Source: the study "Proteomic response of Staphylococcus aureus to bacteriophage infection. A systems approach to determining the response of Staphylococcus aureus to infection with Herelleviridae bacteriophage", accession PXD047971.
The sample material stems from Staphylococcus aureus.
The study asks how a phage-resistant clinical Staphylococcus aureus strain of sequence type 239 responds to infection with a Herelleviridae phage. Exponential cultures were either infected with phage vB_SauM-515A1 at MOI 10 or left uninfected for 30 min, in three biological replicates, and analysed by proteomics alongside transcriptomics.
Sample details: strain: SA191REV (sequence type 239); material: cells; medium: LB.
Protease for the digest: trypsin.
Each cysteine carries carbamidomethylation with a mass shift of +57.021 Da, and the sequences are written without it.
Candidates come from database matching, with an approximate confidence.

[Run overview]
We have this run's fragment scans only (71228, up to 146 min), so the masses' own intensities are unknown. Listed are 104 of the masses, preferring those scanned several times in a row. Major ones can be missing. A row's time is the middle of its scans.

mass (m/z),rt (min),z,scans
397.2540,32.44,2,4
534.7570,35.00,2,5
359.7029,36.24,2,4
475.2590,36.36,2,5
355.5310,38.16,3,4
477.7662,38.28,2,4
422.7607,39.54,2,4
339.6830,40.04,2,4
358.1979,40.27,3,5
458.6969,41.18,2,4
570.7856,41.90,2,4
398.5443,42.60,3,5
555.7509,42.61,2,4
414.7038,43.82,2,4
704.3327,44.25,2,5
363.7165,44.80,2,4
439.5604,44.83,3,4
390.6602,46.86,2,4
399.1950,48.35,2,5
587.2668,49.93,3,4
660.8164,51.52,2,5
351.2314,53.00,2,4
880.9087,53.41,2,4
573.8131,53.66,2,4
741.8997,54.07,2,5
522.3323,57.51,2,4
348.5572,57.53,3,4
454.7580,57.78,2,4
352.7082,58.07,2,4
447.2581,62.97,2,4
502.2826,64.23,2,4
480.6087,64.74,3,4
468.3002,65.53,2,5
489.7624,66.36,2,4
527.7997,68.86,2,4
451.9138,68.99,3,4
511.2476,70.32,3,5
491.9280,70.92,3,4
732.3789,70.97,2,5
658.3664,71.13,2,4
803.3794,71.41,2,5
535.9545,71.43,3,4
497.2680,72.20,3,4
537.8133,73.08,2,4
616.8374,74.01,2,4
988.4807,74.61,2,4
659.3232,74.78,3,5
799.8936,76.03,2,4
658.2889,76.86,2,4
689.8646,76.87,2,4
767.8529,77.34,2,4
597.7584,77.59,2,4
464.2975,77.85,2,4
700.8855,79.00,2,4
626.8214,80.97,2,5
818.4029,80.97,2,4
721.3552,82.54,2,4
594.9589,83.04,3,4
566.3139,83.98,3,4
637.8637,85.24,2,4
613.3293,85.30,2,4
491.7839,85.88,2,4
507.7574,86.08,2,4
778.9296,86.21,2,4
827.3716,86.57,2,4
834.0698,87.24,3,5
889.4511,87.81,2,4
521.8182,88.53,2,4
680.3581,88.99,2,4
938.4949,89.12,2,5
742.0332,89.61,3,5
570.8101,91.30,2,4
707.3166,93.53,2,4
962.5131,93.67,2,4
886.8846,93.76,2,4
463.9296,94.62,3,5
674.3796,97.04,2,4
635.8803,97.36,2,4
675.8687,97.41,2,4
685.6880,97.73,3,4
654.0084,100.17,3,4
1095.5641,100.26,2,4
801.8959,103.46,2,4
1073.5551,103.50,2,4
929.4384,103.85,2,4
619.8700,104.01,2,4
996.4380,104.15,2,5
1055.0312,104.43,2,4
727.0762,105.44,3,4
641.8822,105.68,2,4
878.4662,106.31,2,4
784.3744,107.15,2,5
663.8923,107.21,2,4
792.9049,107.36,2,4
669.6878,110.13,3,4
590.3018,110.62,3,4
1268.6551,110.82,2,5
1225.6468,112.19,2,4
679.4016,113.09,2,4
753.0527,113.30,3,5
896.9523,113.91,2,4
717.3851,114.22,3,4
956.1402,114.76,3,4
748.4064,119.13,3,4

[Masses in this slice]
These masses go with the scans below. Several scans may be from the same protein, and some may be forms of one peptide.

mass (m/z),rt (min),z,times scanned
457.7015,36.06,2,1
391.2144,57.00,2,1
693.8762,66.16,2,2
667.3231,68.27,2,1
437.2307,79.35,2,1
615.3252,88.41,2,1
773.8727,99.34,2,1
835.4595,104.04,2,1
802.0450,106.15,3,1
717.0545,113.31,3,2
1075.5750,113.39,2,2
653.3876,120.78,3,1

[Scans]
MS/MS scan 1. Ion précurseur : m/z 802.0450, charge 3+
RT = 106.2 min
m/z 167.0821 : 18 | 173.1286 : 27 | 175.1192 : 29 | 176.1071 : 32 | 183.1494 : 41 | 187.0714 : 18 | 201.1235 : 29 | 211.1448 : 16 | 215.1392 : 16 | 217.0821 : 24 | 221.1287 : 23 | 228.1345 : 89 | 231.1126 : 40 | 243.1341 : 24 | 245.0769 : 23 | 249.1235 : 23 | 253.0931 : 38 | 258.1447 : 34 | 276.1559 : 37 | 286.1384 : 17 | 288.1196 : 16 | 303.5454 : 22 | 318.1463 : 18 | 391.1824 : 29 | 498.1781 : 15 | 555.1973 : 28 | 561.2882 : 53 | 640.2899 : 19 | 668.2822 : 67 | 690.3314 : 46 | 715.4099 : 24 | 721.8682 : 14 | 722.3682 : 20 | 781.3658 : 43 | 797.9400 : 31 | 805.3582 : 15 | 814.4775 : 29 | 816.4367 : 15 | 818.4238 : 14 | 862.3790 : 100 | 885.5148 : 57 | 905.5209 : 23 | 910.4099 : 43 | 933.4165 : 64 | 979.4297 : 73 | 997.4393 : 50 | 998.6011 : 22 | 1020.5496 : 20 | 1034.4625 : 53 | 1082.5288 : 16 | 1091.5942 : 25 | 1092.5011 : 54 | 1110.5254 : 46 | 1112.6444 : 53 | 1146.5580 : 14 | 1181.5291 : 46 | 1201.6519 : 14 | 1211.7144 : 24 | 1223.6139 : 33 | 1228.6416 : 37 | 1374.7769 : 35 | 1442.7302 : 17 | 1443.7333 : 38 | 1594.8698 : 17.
Fragment ions: 862.3790 (y8), 979.4297 (b9-H2O), 668.2822 (b6), 933.4165 (y9), 1034.4625 (y10), 561.2882 (y5), 997.4393 (b9), 690.3314 (y6), 1110.5254 (b10), 1181.5291 (y11), 781.3658 (b7), 910.4099 (b8), 231.1126 (FT-H2O internal), 276.1559 (y2), 258.1447 (y2-H2O), 1223.6139 (b11), 391.1824 (y3), 201.1235 (SL internal), 555.1973 (b5), 173.1286 (SL-CO internal), 243.1341 (LE internal), 217.0821 (ES internal), 221.1287 (FT-CO internal), 249.1235 (FT internal), 245.0769 (DE internal), 640.2899 (a6), 187.0714 (EG internal), 286.1384 (GLD internal), 1082.5288 (a10), 215.1392 (LE-CO internal), 498.1781 (b4), 805.3582 (y7)
Best match: MDNHGILESLLFTAGDEGLDEK
Posterior probability: 0.90
From: Segregation and condensation protein B (rluB, A0A2X2KCP7)

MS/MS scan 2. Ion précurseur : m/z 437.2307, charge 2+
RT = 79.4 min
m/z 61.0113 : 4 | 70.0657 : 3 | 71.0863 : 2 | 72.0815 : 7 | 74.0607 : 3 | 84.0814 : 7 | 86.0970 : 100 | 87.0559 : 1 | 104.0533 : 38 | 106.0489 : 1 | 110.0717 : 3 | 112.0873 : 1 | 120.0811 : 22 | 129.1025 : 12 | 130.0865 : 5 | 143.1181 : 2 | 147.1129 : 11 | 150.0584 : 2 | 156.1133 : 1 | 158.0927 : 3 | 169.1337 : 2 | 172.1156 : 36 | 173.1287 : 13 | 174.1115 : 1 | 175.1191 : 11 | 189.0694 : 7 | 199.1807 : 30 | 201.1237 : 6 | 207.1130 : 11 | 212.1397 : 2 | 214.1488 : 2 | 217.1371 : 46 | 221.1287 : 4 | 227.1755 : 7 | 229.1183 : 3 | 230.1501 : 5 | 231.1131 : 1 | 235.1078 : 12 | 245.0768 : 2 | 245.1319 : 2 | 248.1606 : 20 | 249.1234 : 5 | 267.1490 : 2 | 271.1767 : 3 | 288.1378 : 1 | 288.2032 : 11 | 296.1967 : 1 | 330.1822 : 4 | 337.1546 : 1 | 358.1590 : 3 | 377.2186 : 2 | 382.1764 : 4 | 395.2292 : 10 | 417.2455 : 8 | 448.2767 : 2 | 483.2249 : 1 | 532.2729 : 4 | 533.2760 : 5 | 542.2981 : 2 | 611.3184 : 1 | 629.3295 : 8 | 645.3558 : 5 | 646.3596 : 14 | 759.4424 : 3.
Fragment ions: 86.0970 (imm L/I), 217.1371 (a2), 104.0533 (imm M), 120.0811 (imm F), 248.1606 (y2), 173.1287 (IS-CO internal), 129.1025 (y1-H2O), 235.1078 (SF internal), 147.1129 (y1), 207.1130 (SF-CO internal), 395.2292 (y3), 629.3295 (y5), 84.0814 (imm K-NH3), 201.1237 (IS internal), 230.1501 (y2-H2O), 130.0865 (y1-NH3), 249.1234 (FT internal), 221.1287 (FT-CO internal), 382.1764 (SFF internal), 74.0607 (imm T), 245.1319 (b2), 542.2981 (y4), 377.2186 (y3-H2O), 611.3184 (y5-H2O), 483.2249 (SFFT internal), 231.1131 (FT-H2O internal)
Best match: MISFFTK
Posterior probability: 0.99
From: Antiseptic resistance protein (qacA, P0A0J9)

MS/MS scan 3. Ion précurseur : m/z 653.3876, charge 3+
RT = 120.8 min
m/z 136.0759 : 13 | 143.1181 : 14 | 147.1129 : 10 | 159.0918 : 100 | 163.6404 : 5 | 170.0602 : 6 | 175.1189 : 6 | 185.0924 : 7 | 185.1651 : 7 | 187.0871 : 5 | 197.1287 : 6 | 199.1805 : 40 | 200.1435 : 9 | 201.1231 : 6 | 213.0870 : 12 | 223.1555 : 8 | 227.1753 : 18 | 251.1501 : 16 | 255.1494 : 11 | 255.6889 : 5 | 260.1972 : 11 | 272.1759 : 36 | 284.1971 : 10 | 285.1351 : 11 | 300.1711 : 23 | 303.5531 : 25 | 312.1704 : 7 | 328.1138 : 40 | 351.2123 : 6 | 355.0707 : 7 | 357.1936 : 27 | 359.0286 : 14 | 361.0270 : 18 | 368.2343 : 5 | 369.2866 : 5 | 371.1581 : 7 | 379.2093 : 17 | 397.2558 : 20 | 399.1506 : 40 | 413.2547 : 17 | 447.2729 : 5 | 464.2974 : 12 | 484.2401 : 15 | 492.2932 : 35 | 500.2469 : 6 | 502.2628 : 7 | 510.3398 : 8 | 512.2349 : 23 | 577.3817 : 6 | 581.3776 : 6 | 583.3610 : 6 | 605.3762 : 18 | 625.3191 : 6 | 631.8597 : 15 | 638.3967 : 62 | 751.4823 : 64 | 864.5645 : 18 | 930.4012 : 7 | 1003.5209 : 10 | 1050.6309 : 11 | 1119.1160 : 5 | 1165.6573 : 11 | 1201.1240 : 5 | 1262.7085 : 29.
Fragment ions: 159.0918 (imm W), 751.4823 (y7), 638.3967 (y6), 199.1805 (a2), 399.1506 (PDDA internal), 328.1138 (PDD internal), 272.1759 (LW-CO internal), 1262.7085 (y12), 357.1936 (WLG internal), 512.2349 (PDDAI internal), 300.1711 (LW internal), 397.2558 (y3), 227.1753 (b2), 864.5645 (y8), 379.2093 (GALH internal), 413.2547 (b3), 251.1501 (LH internal), 631.8597 (y12^2), 213.0870 (PD internal), 1050.6309 (y10), 260.1972 (y2), 1165.6573 (y11), 284.1971 (LGI internal), 147.1129 (y1), 223.1555 (LH-CO internal), 510.3398 (y4), 185.0924 (PD-CO internal), 625.3191 (PDDAII internal), 581.3776 (y5), 583.3610 (b5)
Best match: LLWLGIPDDAIIGALHIK
Posterior probability: 0.99
From: VOC family protein (D7S40_01555, A0A641AA85)

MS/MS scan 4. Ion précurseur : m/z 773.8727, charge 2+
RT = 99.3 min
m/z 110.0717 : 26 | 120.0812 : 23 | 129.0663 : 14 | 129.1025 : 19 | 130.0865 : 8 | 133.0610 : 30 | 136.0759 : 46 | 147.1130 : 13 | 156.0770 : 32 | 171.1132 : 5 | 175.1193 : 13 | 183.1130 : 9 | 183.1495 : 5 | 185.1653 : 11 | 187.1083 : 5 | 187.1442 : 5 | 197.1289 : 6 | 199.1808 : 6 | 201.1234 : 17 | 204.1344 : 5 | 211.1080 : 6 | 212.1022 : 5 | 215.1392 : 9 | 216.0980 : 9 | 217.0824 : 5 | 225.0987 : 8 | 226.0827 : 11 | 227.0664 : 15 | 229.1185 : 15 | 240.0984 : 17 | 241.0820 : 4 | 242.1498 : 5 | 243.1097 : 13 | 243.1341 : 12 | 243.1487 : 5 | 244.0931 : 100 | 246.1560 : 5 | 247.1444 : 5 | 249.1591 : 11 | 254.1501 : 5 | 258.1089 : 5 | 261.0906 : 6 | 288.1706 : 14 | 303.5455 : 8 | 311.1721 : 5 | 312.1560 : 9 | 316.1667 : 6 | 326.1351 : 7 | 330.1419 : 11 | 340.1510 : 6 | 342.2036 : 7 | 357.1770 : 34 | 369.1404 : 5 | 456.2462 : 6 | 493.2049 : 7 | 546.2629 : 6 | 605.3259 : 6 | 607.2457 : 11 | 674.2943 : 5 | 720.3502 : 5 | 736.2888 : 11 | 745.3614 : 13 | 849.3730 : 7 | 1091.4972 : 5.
Fragment ions: 244.0931 (b2), 136.0759 (imm Y), 357.1770 (b3), 156.0770 (y1), 110.0717 (imm H), 201.1234 (VE-CO internal), 227.0664 (b2-NH3), 229.1185 (VE internal), 243.1097 (y2), 243.1341 (EL internal), 736.2888 (y6), 330.1419 (y3), 226.0827 (b2-H2O), 607.2457 (y5), 216.0980 (a2), 215.1392 (EL-CO internal), 225.0987 (y2-H2O), 849.3730 (y7), 493.2049 (y4), 342.2036 (LVE internal), 211.1080 (VE-H2O internal), 546.2629 (y9^2), 340.1510 (b3-NH3), 456.2462 (b4), 1091.4972 (y9), 242.1498 (QL internal)
Best match: DQLVELIENYSSH
Posterior probability: 0.99
From: Segregation and condensation protein B (rluB, A0A2X2KCP7)

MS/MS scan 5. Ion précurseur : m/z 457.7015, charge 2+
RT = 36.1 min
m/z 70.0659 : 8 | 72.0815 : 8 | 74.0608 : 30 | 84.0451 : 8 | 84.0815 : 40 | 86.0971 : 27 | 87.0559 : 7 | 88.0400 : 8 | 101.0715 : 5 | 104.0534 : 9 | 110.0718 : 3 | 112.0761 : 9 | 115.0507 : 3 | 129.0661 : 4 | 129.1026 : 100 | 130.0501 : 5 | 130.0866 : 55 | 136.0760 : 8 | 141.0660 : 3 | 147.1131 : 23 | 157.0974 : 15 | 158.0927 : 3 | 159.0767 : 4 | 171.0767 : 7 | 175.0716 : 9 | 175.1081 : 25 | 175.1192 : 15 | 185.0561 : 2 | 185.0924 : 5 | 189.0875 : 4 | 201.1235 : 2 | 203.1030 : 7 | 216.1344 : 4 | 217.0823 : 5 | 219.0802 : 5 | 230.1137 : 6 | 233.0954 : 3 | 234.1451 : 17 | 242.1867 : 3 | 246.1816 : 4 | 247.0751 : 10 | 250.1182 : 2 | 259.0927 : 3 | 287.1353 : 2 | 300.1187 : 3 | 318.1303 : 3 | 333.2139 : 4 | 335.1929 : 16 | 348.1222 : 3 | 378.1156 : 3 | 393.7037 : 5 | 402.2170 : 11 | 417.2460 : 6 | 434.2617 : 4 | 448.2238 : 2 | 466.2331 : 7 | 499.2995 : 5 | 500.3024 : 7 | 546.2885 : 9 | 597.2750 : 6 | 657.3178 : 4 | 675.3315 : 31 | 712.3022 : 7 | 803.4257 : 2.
Fragment ions: 129.1026 (y1-H2O), 130.0866 (y1-NH3), 84.0815 (imm K-NH3), 74.0608 (a1), 175.1081 (a2), 147.1131 (y1), 234.1451 (y2), 335.1929 (y3), 104.0534 (imm M), 88.0400 (imm D), 203.1030 (b2), 466.2331 (y4), 712.3022 (y6), 597.2750 (y5), 185.0924 (b2-H2O), 216.1344 (y2-H2O), 378.1156 (DMM internal), 348.1222 (TDM internal), 300.1187 (b3-H2O), 318.1303 (b3), 448.2238 (y4-H2O)
Best match: TTDMMTSK
Posterior probability: 0.99
From: Antiseptic resistance protein (qacA, P0A0J9)

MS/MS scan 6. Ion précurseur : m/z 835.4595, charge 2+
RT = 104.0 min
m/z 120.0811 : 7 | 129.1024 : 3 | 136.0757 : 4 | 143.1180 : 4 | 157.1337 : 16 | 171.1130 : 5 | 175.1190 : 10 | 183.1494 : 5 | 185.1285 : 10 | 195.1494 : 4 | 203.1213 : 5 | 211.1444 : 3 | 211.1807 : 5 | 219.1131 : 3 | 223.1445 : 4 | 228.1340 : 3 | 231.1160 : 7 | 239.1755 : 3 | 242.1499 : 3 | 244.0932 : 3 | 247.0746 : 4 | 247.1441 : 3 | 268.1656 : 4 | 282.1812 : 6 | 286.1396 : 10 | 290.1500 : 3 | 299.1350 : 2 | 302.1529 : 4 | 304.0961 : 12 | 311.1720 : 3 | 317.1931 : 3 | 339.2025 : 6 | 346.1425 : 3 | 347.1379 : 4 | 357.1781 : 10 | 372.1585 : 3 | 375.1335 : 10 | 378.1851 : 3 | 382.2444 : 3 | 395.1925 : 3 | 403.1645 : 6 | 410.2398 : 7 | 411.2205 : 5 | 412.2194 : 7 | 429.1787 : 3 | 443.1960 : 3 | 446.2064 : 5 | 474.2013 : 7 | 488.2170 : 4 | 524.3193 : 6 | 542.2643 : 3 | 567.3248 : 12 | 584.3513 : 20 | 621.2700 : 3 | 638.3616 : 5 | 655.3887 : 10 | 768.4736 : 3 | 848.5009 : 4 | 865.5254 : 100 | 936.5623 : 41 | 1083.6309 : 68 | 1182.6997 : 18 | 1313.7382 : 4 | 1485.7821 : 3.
Fragment ions: 865.5254 (y9), 1083.6309 (y11), 936.5623 (y10), 584.3513 (y6), 1182.6997 (y12), 157.1337 (a2), 304.0961 (GDM internal), 567.3248 (y6-NH3), 175.1190 (y1), 185.1285 (b2), 357.1781 (b4), 655.3887 (y7), 286.1396 (IGD internal), 410.2398 (PGLAA internal), 231.1160 (MV internal), 120.0811 (imm F), 403.1645 (GDMV internal), 339.2025 (IAPG internal), 282.1812 (API internal), 203.1213 (MV-CO internal), 171.1130 (IG internal), 638.3616 (y7-NH3), 183.1494 (PI-CO internal), 488.2170 (b5), 1313.7382 (y13), 268.1656 (PGL internal), 143.1180 (IG-CO internal), 247.0746 (DM internal), 848.5009 (y9-NH3), 211.1444 (PI internal), 219.1131 (FA internal), 768.4736 (y8), 378.1851 (MVF internal), 1485.7821 (y15), 242.1499 (b3), 346.1425 (DMV internal), 247.1441 (VF internal), 317.1931 (y3)
Best match: AIGDMVFAPIAPGLAAR
Posterior probability: 0.99
From: Antiseptic resistance protein (qacA, P0A0J9)

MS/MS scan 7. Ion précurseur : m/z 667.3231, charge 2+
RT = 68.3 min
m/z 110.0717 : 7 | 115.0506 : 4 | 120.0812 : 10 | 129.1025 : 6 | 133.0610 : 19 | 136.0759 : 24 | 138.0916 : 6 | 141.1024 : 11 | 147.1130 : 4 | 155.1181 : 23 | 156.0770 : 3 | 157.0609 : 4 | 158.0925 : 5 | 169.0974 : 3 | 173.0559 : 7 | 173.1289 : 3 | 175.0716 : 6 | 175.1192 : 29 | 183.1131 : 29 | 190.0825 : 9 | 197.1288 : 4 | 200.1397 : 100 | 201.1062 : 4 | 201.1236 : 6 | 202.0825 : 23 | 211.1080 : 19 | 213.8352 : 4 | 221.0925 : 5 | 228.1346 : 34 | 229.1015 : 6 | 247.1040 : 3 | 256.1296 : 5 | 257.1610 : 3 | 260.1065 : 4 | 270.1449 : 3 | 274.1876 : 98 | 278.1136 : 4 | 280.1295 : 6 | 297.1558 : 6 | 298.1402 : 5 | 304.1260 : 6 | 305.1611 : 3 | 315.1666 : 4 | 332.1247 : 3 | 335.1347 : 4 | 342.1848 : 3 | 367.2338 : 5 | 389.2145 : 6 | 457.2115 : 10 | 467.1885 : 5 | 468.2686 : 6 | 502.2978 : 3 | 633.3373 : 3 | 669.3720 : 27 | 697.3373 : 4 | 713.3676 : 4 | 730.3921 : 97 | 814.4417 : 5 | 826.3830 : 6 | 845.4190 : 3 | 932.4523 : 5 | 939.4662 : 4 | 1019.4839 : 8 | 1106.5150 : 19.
Fragment ions: 200.1397 (a2), 274.1876 (y2), 730.3921 (y6), 228.1346 (b2), 183.1131 (LS-H2O internal), 175.1192 (y1), 211.1080 (b2-NH3), 1106.5150 (y10), 457.2115 (DPML internal), 1019.4839 (y9), 201.1236 (LS internal), 389.2145 (y3), 229.1015 (PM internal), 297.1558 (b3-H2O), 175.0716 (SS internal), 158.0925 (y1-NH3), 932.4523 (y8), 298.1402 (b3-NH3), 315.1666 (b3), 157.0609 (SS-H2O internal), 201.1062 (PM-CO internal), 713.3676 (y6-NH3), 502.2978 (y4), 173.1289 (LS-CO internal), 257.1610 (y2-NH3), 845.4190 (y7), 633.3373 (y5), 342.1848 (PML internal)
Best match: NLSSSDPMLDVR
Posterior probability: 0.99
From: Antiseptic resistance protein (qacA, P0A0J9)

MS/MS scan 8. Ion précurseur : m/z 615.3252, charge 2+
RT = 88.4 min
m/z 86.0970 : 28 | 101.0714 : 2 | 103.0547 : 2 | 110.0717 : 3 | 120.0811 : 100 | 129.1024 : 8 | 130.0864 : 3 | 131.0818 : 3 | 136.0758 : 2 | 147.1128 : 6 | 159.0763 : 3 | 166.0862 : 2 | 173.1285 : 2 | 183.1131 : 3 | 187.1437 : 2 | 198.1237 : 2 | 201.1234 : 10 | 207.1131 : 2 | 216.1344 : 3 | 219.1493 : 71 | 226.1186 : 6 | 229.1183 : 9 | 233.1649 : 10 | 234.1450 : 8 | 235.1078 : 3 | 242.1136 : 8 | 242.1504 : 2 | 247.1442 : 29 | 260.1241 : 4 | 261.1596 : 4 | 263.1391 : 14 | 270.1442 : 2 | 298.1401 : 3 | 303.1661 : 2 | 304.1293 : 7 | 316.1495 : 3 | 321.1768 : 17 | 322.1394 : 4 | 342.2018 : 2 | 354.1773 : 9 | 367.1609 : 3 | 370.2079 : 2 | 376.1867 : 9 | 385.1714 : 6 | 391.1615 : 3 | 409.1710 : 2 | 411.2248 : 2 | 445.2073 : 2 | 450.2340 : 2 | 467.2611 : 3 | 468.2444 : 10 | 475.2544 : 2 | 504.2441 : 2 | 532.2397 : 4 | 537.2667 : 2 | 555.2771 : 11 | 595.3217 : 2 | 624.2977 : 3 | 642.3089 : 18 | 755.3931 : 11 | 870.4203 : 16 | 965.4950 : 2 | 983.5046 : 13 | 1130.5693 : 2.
Fragment ions: 120.0811 (imm F), 219.1493 (a2), 247.1442 (b2), 86.0970 (imm L/I), 642.3089 (y6), 321.1768 (y3), 870.4203 (y8), 983.5046 (y9), 755.3931 (y7), 555.2771 (y5), 468.2444 (y4), 201.1234 (IS internal), 233.1649 (FL-CO internal), 229.1183 (LD internal), 376.1867 (FLD internal), 234.1450 (y2), 129.1024 (y1-H2O), 304.1293 (SSF-H2O internal), 147.1128 (y1), 261.1596 (FL internal), 322.1394 (SSF internal), 235.1078 (SF internal), 216.1344 (y2-H2O), 130.0864 (y1-NH3), 183.1131 (IS-H2O internal), 298.1401 (DIS-H2O internal), 624.2977 (y6-H2O), 316.1495 (DIS internal), 342.2018 (LDI internal), 475.2544 (b4), 450.2340 (y4-H2O), 409.1710 (SSFS internal), 1130.5693 (y10), 303.1661 (y3-H2O), 207.1131 (SF-CO internal), 965.4950 (y9-H2O), 537.2667 (y5-H2O), 173.1285 (IS-CO internal)
Best match: VFLDISSFSSK
Posterior probability: 0.99
From: Antiseptic resistance protein (qacA, P0A0J9)

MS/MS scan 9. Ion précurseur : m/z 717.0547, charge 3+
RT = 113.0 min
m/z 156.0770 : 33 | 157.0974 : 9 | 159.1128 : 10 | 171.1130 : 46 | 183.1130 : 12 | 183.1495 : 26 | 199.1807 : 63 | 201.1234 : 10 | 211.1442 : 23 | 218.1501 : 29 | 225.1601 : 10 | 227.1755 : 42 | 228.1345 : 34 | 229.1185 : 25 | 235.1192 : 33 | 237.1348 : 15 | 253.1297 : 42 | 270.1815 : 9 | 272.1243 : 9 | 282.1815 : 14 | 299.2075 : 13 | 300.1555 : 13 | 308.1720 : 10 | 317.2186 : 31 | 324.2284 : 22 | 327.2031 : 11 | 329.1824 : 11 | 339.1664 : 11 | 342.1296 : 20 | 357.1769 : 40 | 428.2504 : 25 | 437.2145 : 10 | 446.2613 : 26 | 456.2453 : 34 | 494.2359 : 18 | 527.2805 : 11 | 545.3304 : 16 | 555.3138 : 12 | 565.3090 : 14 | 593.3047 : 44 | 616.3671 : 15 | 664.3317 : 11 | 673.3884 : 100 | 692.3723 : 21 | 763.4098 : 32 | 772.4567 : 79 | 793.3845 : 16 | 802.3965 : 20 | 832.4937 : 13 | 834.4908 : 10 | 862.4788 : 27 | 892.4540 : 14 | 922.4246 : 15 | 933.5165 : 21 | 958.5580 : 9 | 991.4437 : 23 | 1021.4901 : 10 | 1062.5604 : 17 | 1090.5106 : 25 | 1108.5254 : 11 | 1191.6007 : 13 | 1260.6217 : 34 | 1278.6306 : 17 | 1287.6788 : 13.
Fragment ions: 673.3884 (y7), 772.4567 (y8), 171.1130 (b2), 357.1769 (GDLA internal), 1260.6217 (b13-H2O), 228.1345 (VGA internal), 763.4098 (b8), 317.2186 (y3), 218.1501 (y2), 862.4788 (b9), 446.2613 (y4), 229.1185 (DL internal), 428.2504 (y4-H2O), 933.5165 (b10), 1062.5604 (b11), 1278.6306 (b13), 545.3304 (y5), 616.3671 (y6), 237.1348 (HV internal), 1191.6007 (b12), 300.1555 (DLA internal), 1287.6788 (y13), 299.2075 (y3-H2O), 555.3138 (b6), 327.2031 (b4), 308.1720 (AHV internal), 201.1234 (y2-NH3), 437.2145 (DLAH internal), 159.1128 (y3^2), 157.0974 (VG internal), 272.1243 (VGD internal), 958.5580 (y10), 270.1815 (b3)
Best match: GIVGDLAHVAEESVVGAVEVAK
Posterior probability: 0.99
From: Antiseptic resistance protein (qacA, P0A0J9)

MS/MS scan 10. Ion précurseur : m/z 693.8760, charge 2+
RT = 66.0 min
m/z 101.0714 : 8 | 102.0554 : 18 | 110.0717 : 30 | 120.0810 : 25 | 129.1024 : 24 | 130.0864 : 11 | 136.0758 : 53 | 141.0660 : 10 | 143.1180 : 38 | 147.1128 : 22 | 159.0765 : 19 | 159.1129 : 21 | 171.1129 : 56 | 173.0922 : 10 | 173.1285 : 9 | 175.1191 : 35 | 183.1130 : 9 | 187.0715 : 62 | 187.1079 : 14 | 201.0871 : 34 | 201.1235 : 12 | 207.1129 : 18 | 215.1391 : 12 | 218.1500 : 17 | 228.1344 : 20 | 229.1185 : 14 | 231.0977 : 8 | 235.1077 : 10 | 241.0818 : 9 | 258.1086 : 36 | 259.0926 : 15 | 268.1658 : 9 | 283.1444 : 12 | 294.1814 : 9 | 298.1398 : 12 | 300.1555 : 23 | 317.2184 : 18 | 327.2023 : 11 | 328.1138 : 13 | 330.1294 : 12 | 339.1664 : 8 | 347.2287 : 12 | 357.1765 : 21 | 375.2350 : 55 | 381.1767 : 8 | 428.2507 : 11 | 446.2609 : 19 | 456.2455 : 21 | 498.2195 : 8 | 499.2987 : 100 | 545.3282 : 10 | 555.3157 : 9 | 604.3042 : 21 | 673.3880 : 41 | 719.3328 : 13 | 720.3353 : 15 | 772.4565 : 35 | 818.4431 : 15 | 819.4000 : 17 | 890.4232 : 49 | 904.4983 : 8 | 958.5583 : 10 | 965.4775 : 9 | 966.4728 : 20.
Compared with scan 9, the neutral mass is about 762.40 Da lighter. Shared peaks include that scan's y2, y3, y4, y5, y7, y8 and y10. Moved by the same mass: that scan's b10 to 171.1129 (b2 here), b11 to 300.1555 (b3 here).
Fragment ions: 171.1129 (b2), 673.3880 (y7), 143.1180 (a2), 772.4565 (y8), 129.1024 (y1-H2O), 300.1555 (b3), 147.1128 (y1), 357.1765 (GAVE internal), 228.1344 (VGA internal), 446.2609 (y4), 102.0554 (imm E), 317.2184 (y3), 218.1500 (y2), 201.1235 (y2-NH3), 330.1294 (AEE internal), 428.2507 (y4-H2O), 130.0864 (y1-NH3), 327.2023 (VVGA internal), 958.5583 (y10), 545.3282 (y5), 498.2195 (b5-H2O)
Best match: VAEESVVGAVEVAK
Posterior probability: 0.99
From: Antiseptic resistance protein (qacA, P0A0J9)

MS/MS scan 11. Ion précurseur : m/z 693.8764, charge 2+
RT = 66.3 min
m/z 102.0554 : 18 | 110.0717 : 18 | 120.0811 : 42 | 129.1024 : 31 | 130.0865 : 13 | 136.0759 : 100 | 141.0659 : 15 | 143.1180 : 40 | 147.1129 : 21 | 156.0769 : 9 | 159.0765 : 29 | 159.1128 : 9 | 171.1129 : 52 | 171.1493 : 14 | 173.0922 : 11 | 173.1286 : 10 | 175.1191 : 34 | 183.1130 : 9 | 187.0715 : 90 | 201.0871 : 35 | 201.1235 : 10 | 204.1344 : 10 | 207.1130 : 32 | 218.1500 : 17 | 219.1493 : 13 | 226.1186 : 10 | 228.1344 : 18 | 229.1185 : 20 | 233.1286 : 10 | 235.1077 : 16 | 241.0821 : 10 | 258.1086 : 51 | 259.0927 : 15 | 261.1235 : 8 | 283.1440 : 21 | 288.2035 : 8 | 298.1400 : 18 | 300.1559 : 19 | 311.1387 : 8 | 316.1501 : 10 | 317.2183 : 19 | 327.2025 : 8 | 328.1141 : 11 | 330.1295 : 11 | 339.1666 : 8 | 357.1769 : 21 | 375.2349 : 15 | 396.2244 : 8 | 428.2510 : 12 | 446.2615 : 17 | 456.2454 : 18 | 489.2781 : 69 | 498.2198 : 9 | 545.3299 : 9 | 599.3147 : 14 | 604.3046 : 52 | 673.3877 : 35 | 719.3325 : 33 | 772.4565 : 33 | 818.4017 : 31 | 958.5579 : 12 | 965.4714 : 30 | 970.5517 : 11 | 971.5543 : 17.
Same precursor as scan 10 and at about the same time. The peaks in common include scan 10's y1, y2, y3, y4, y5, y7, y8 and y10.
Fragment ions: 171.1129 (b2), 143.1180 (a2), 673.3877 (y7), 772.4565 (y8), 129.1024 (y1-H2O), 357.1769 (GAVE internal), 147.1129 (y1), 317.2183 (y3), 300.1559 (b3), 298.1400 (ESV-H2O internal), 102.0554 (imm E), 228.1344 (VGA internal), 218.1500 (y2), 446.2615 (y4), 130.0865 (y1-NH3), 428.2510 (y4-H2O), 958.5579 (y10), 330.1295 (AEE internal), 201.1235 (y2-NH3), 316.1501 (ESV internal), 545.3299 (y5), 498.2198 (b5-H2O), 327.2025 (VVGA internal)
Best match: VAEESVVGAVEVAK
Posterior probability: 0.99
From: Antiseptic resistance protein (qacA, P0A0J9)

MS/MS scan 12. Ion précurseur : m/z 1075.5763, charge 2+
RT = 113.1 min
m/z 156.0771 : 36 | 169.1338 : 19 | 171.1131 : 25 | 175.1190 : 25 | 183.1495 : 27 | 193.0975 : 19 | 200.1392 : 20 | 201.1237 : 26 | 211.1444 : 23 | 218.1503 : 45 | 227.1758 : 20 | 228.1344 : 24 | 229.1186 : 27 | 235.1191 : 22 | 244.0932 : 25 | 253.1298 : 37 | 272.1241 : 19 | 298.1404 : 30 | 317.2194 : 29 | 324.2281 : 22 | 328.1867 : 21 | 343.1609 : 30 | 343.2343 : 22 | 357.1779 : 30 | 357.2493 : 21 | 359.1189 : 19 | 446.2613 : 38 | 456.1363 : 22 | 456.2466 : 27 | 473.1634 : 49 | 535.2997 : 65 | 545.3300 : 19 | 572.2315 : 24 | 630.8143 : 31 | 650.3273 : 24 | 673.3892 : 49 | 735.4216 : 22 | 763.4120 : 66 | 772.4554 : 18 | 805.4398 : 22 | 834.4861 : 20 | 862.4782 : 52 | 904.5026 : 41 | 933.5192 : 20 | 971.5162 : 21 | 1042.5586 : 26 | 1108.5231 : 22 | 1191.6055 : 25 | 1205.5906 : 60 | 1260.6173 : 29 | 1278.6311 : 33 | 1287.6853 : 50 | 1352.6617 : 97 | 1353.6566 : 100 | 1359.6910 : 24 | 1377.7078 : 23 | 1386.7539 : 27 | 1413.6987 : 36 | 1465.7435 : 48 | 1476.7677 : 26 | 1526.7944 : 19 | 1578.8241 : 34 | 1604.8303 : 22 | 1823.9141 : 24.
Fragment ions: 763.4120 (b8), 535.2997 (y11-H2O^2), 862.4782 (b9), 1287.6853 (y13), 673.3892 (y7), 218.1503 (y2), 446.2613 (y4), 1278.6311 (b13), 630.8143 (b13-H2O^2), 357.1779 (GDLA internal), 1260.6173 (b13-H2O), 317.2194 (y3), 1386.7539 (y14), 201.1237 (y2-NH3), 1476.7677 (b15), 1191.6055 (b12), 171.1131 (b2), 1359.6910 (b14-H2O), 228.1344 (VGA internal), 1377.7078 (b14), 1604.8303 (b17), 328.1867 (VEV internal), 834.4861 (a9), 933.5192 (b10), 200.1392 (y2-H2O), 272.1241 (VGD internal), 545.3300 (y5), 772.4554 (y8)
Best match: GIVGDLAHVAEESVVGAVEVAK as its M+1 isotope
Posterior probability: 0.98
From: Antiseptic resistance protein (qacA, P0A0J9)

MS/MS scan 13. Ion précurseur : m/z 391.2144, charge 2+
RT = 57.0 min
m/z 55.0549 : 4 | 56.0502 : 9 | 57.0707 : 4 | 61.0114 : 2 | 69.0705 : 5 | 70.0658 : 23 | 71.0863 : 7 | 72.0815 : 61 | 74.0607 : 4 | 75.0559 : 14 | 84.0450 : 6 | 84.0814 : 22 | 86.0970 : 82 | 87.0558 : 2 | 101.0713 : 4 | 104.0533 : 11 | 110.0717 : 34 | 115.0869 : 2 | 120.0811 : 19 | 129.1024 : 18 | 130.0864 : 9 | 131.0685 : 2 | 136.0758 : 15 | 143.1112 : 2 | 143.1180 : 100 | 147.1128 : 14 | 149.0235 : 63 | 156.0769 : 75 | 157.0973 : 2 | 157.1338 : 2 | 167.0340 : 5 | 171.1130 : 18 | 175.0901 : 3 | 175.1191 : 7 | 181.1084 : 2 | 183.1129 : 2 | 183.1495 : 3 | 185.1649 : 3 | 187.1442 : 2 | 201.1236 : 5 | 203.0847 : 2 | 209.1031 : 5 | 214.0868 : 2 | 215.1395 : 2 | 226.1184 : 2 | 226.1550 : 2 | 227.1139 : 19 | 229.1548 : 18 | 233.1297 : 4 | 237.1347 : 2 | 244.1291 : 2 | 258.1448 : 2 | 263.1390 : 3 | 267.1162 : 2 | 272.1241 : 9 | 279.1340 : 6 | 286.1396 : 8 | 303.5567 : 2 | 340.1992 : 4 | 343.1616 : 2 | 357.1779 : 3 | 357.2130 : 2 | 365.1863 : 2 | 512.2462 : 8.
Fragment ions: 143.1180 (a2), 86.0970 (imm L/I), 156.0769 (y1), 72.0815 (imm V), 110.0717 (imm H), 227.1139 (y2), 129.1024 (VG-CO internal), 171.1130 (b2), 272.1241 (VGD internal), 512.2462 (y5), 286.1396 (GDL internal), 209.1031 (y2-H2O), 340.1992 (y3), 357.1779 (GDLA internal), 157.0973 (VG internal)
Best match: GIVGDLAH
Posterior probability: 0.95
From: Antiseptic resistance protein (qacA, P0A0J9)

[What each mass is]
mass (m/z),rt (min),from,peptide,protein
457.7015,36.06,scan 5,TTDMMTSK,qacA
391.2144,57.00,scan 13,GIVGDLAH,qacA
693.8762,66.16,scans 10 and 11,VAEESVVGAVEVAK,qacA
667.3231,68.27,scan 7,NLSSSDPMLDVR,qacA
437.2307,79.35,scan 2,MISFFTK,qacA
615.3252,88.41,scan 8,VFLDISSFSSK,qacA
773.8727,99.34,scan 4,DQLVELIENYSSH,rluB
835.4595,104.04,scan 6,AIGDMVFAPIAPGLAAR,qacA
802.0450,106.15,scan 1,MDNHGILESLLFTAGDEGLDEK,rluB
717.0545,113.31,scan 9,GIVGDLAHVAEESVVGAVEVAK,qacA
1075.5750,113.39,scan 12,GIVGDLAHVAEESVVGAVEVAK as its M+1 isotope,qacA
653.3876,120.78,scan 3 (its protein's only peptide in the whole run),LLWLGIPDDAIIGALHIK,VOC family protein (A0A641AA85) (rests on one peptide)

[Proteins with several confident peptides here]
- Scans 1 and 4: 2 peptides of Segregation and condensation protein B (rluB, A0A2X2KCP7). These scans cover residues 1-22 and 33-45 of its 282 residues.
- Scans 2, 5, 6, 7, 8, 9, 10, 11, 12 and 13: 8 peptides of Antiseptic resistance protein (qacA, P0A0J9). These scans cover residues 1-15, 258-269, 320-336 and 431-463 of its 514 residues.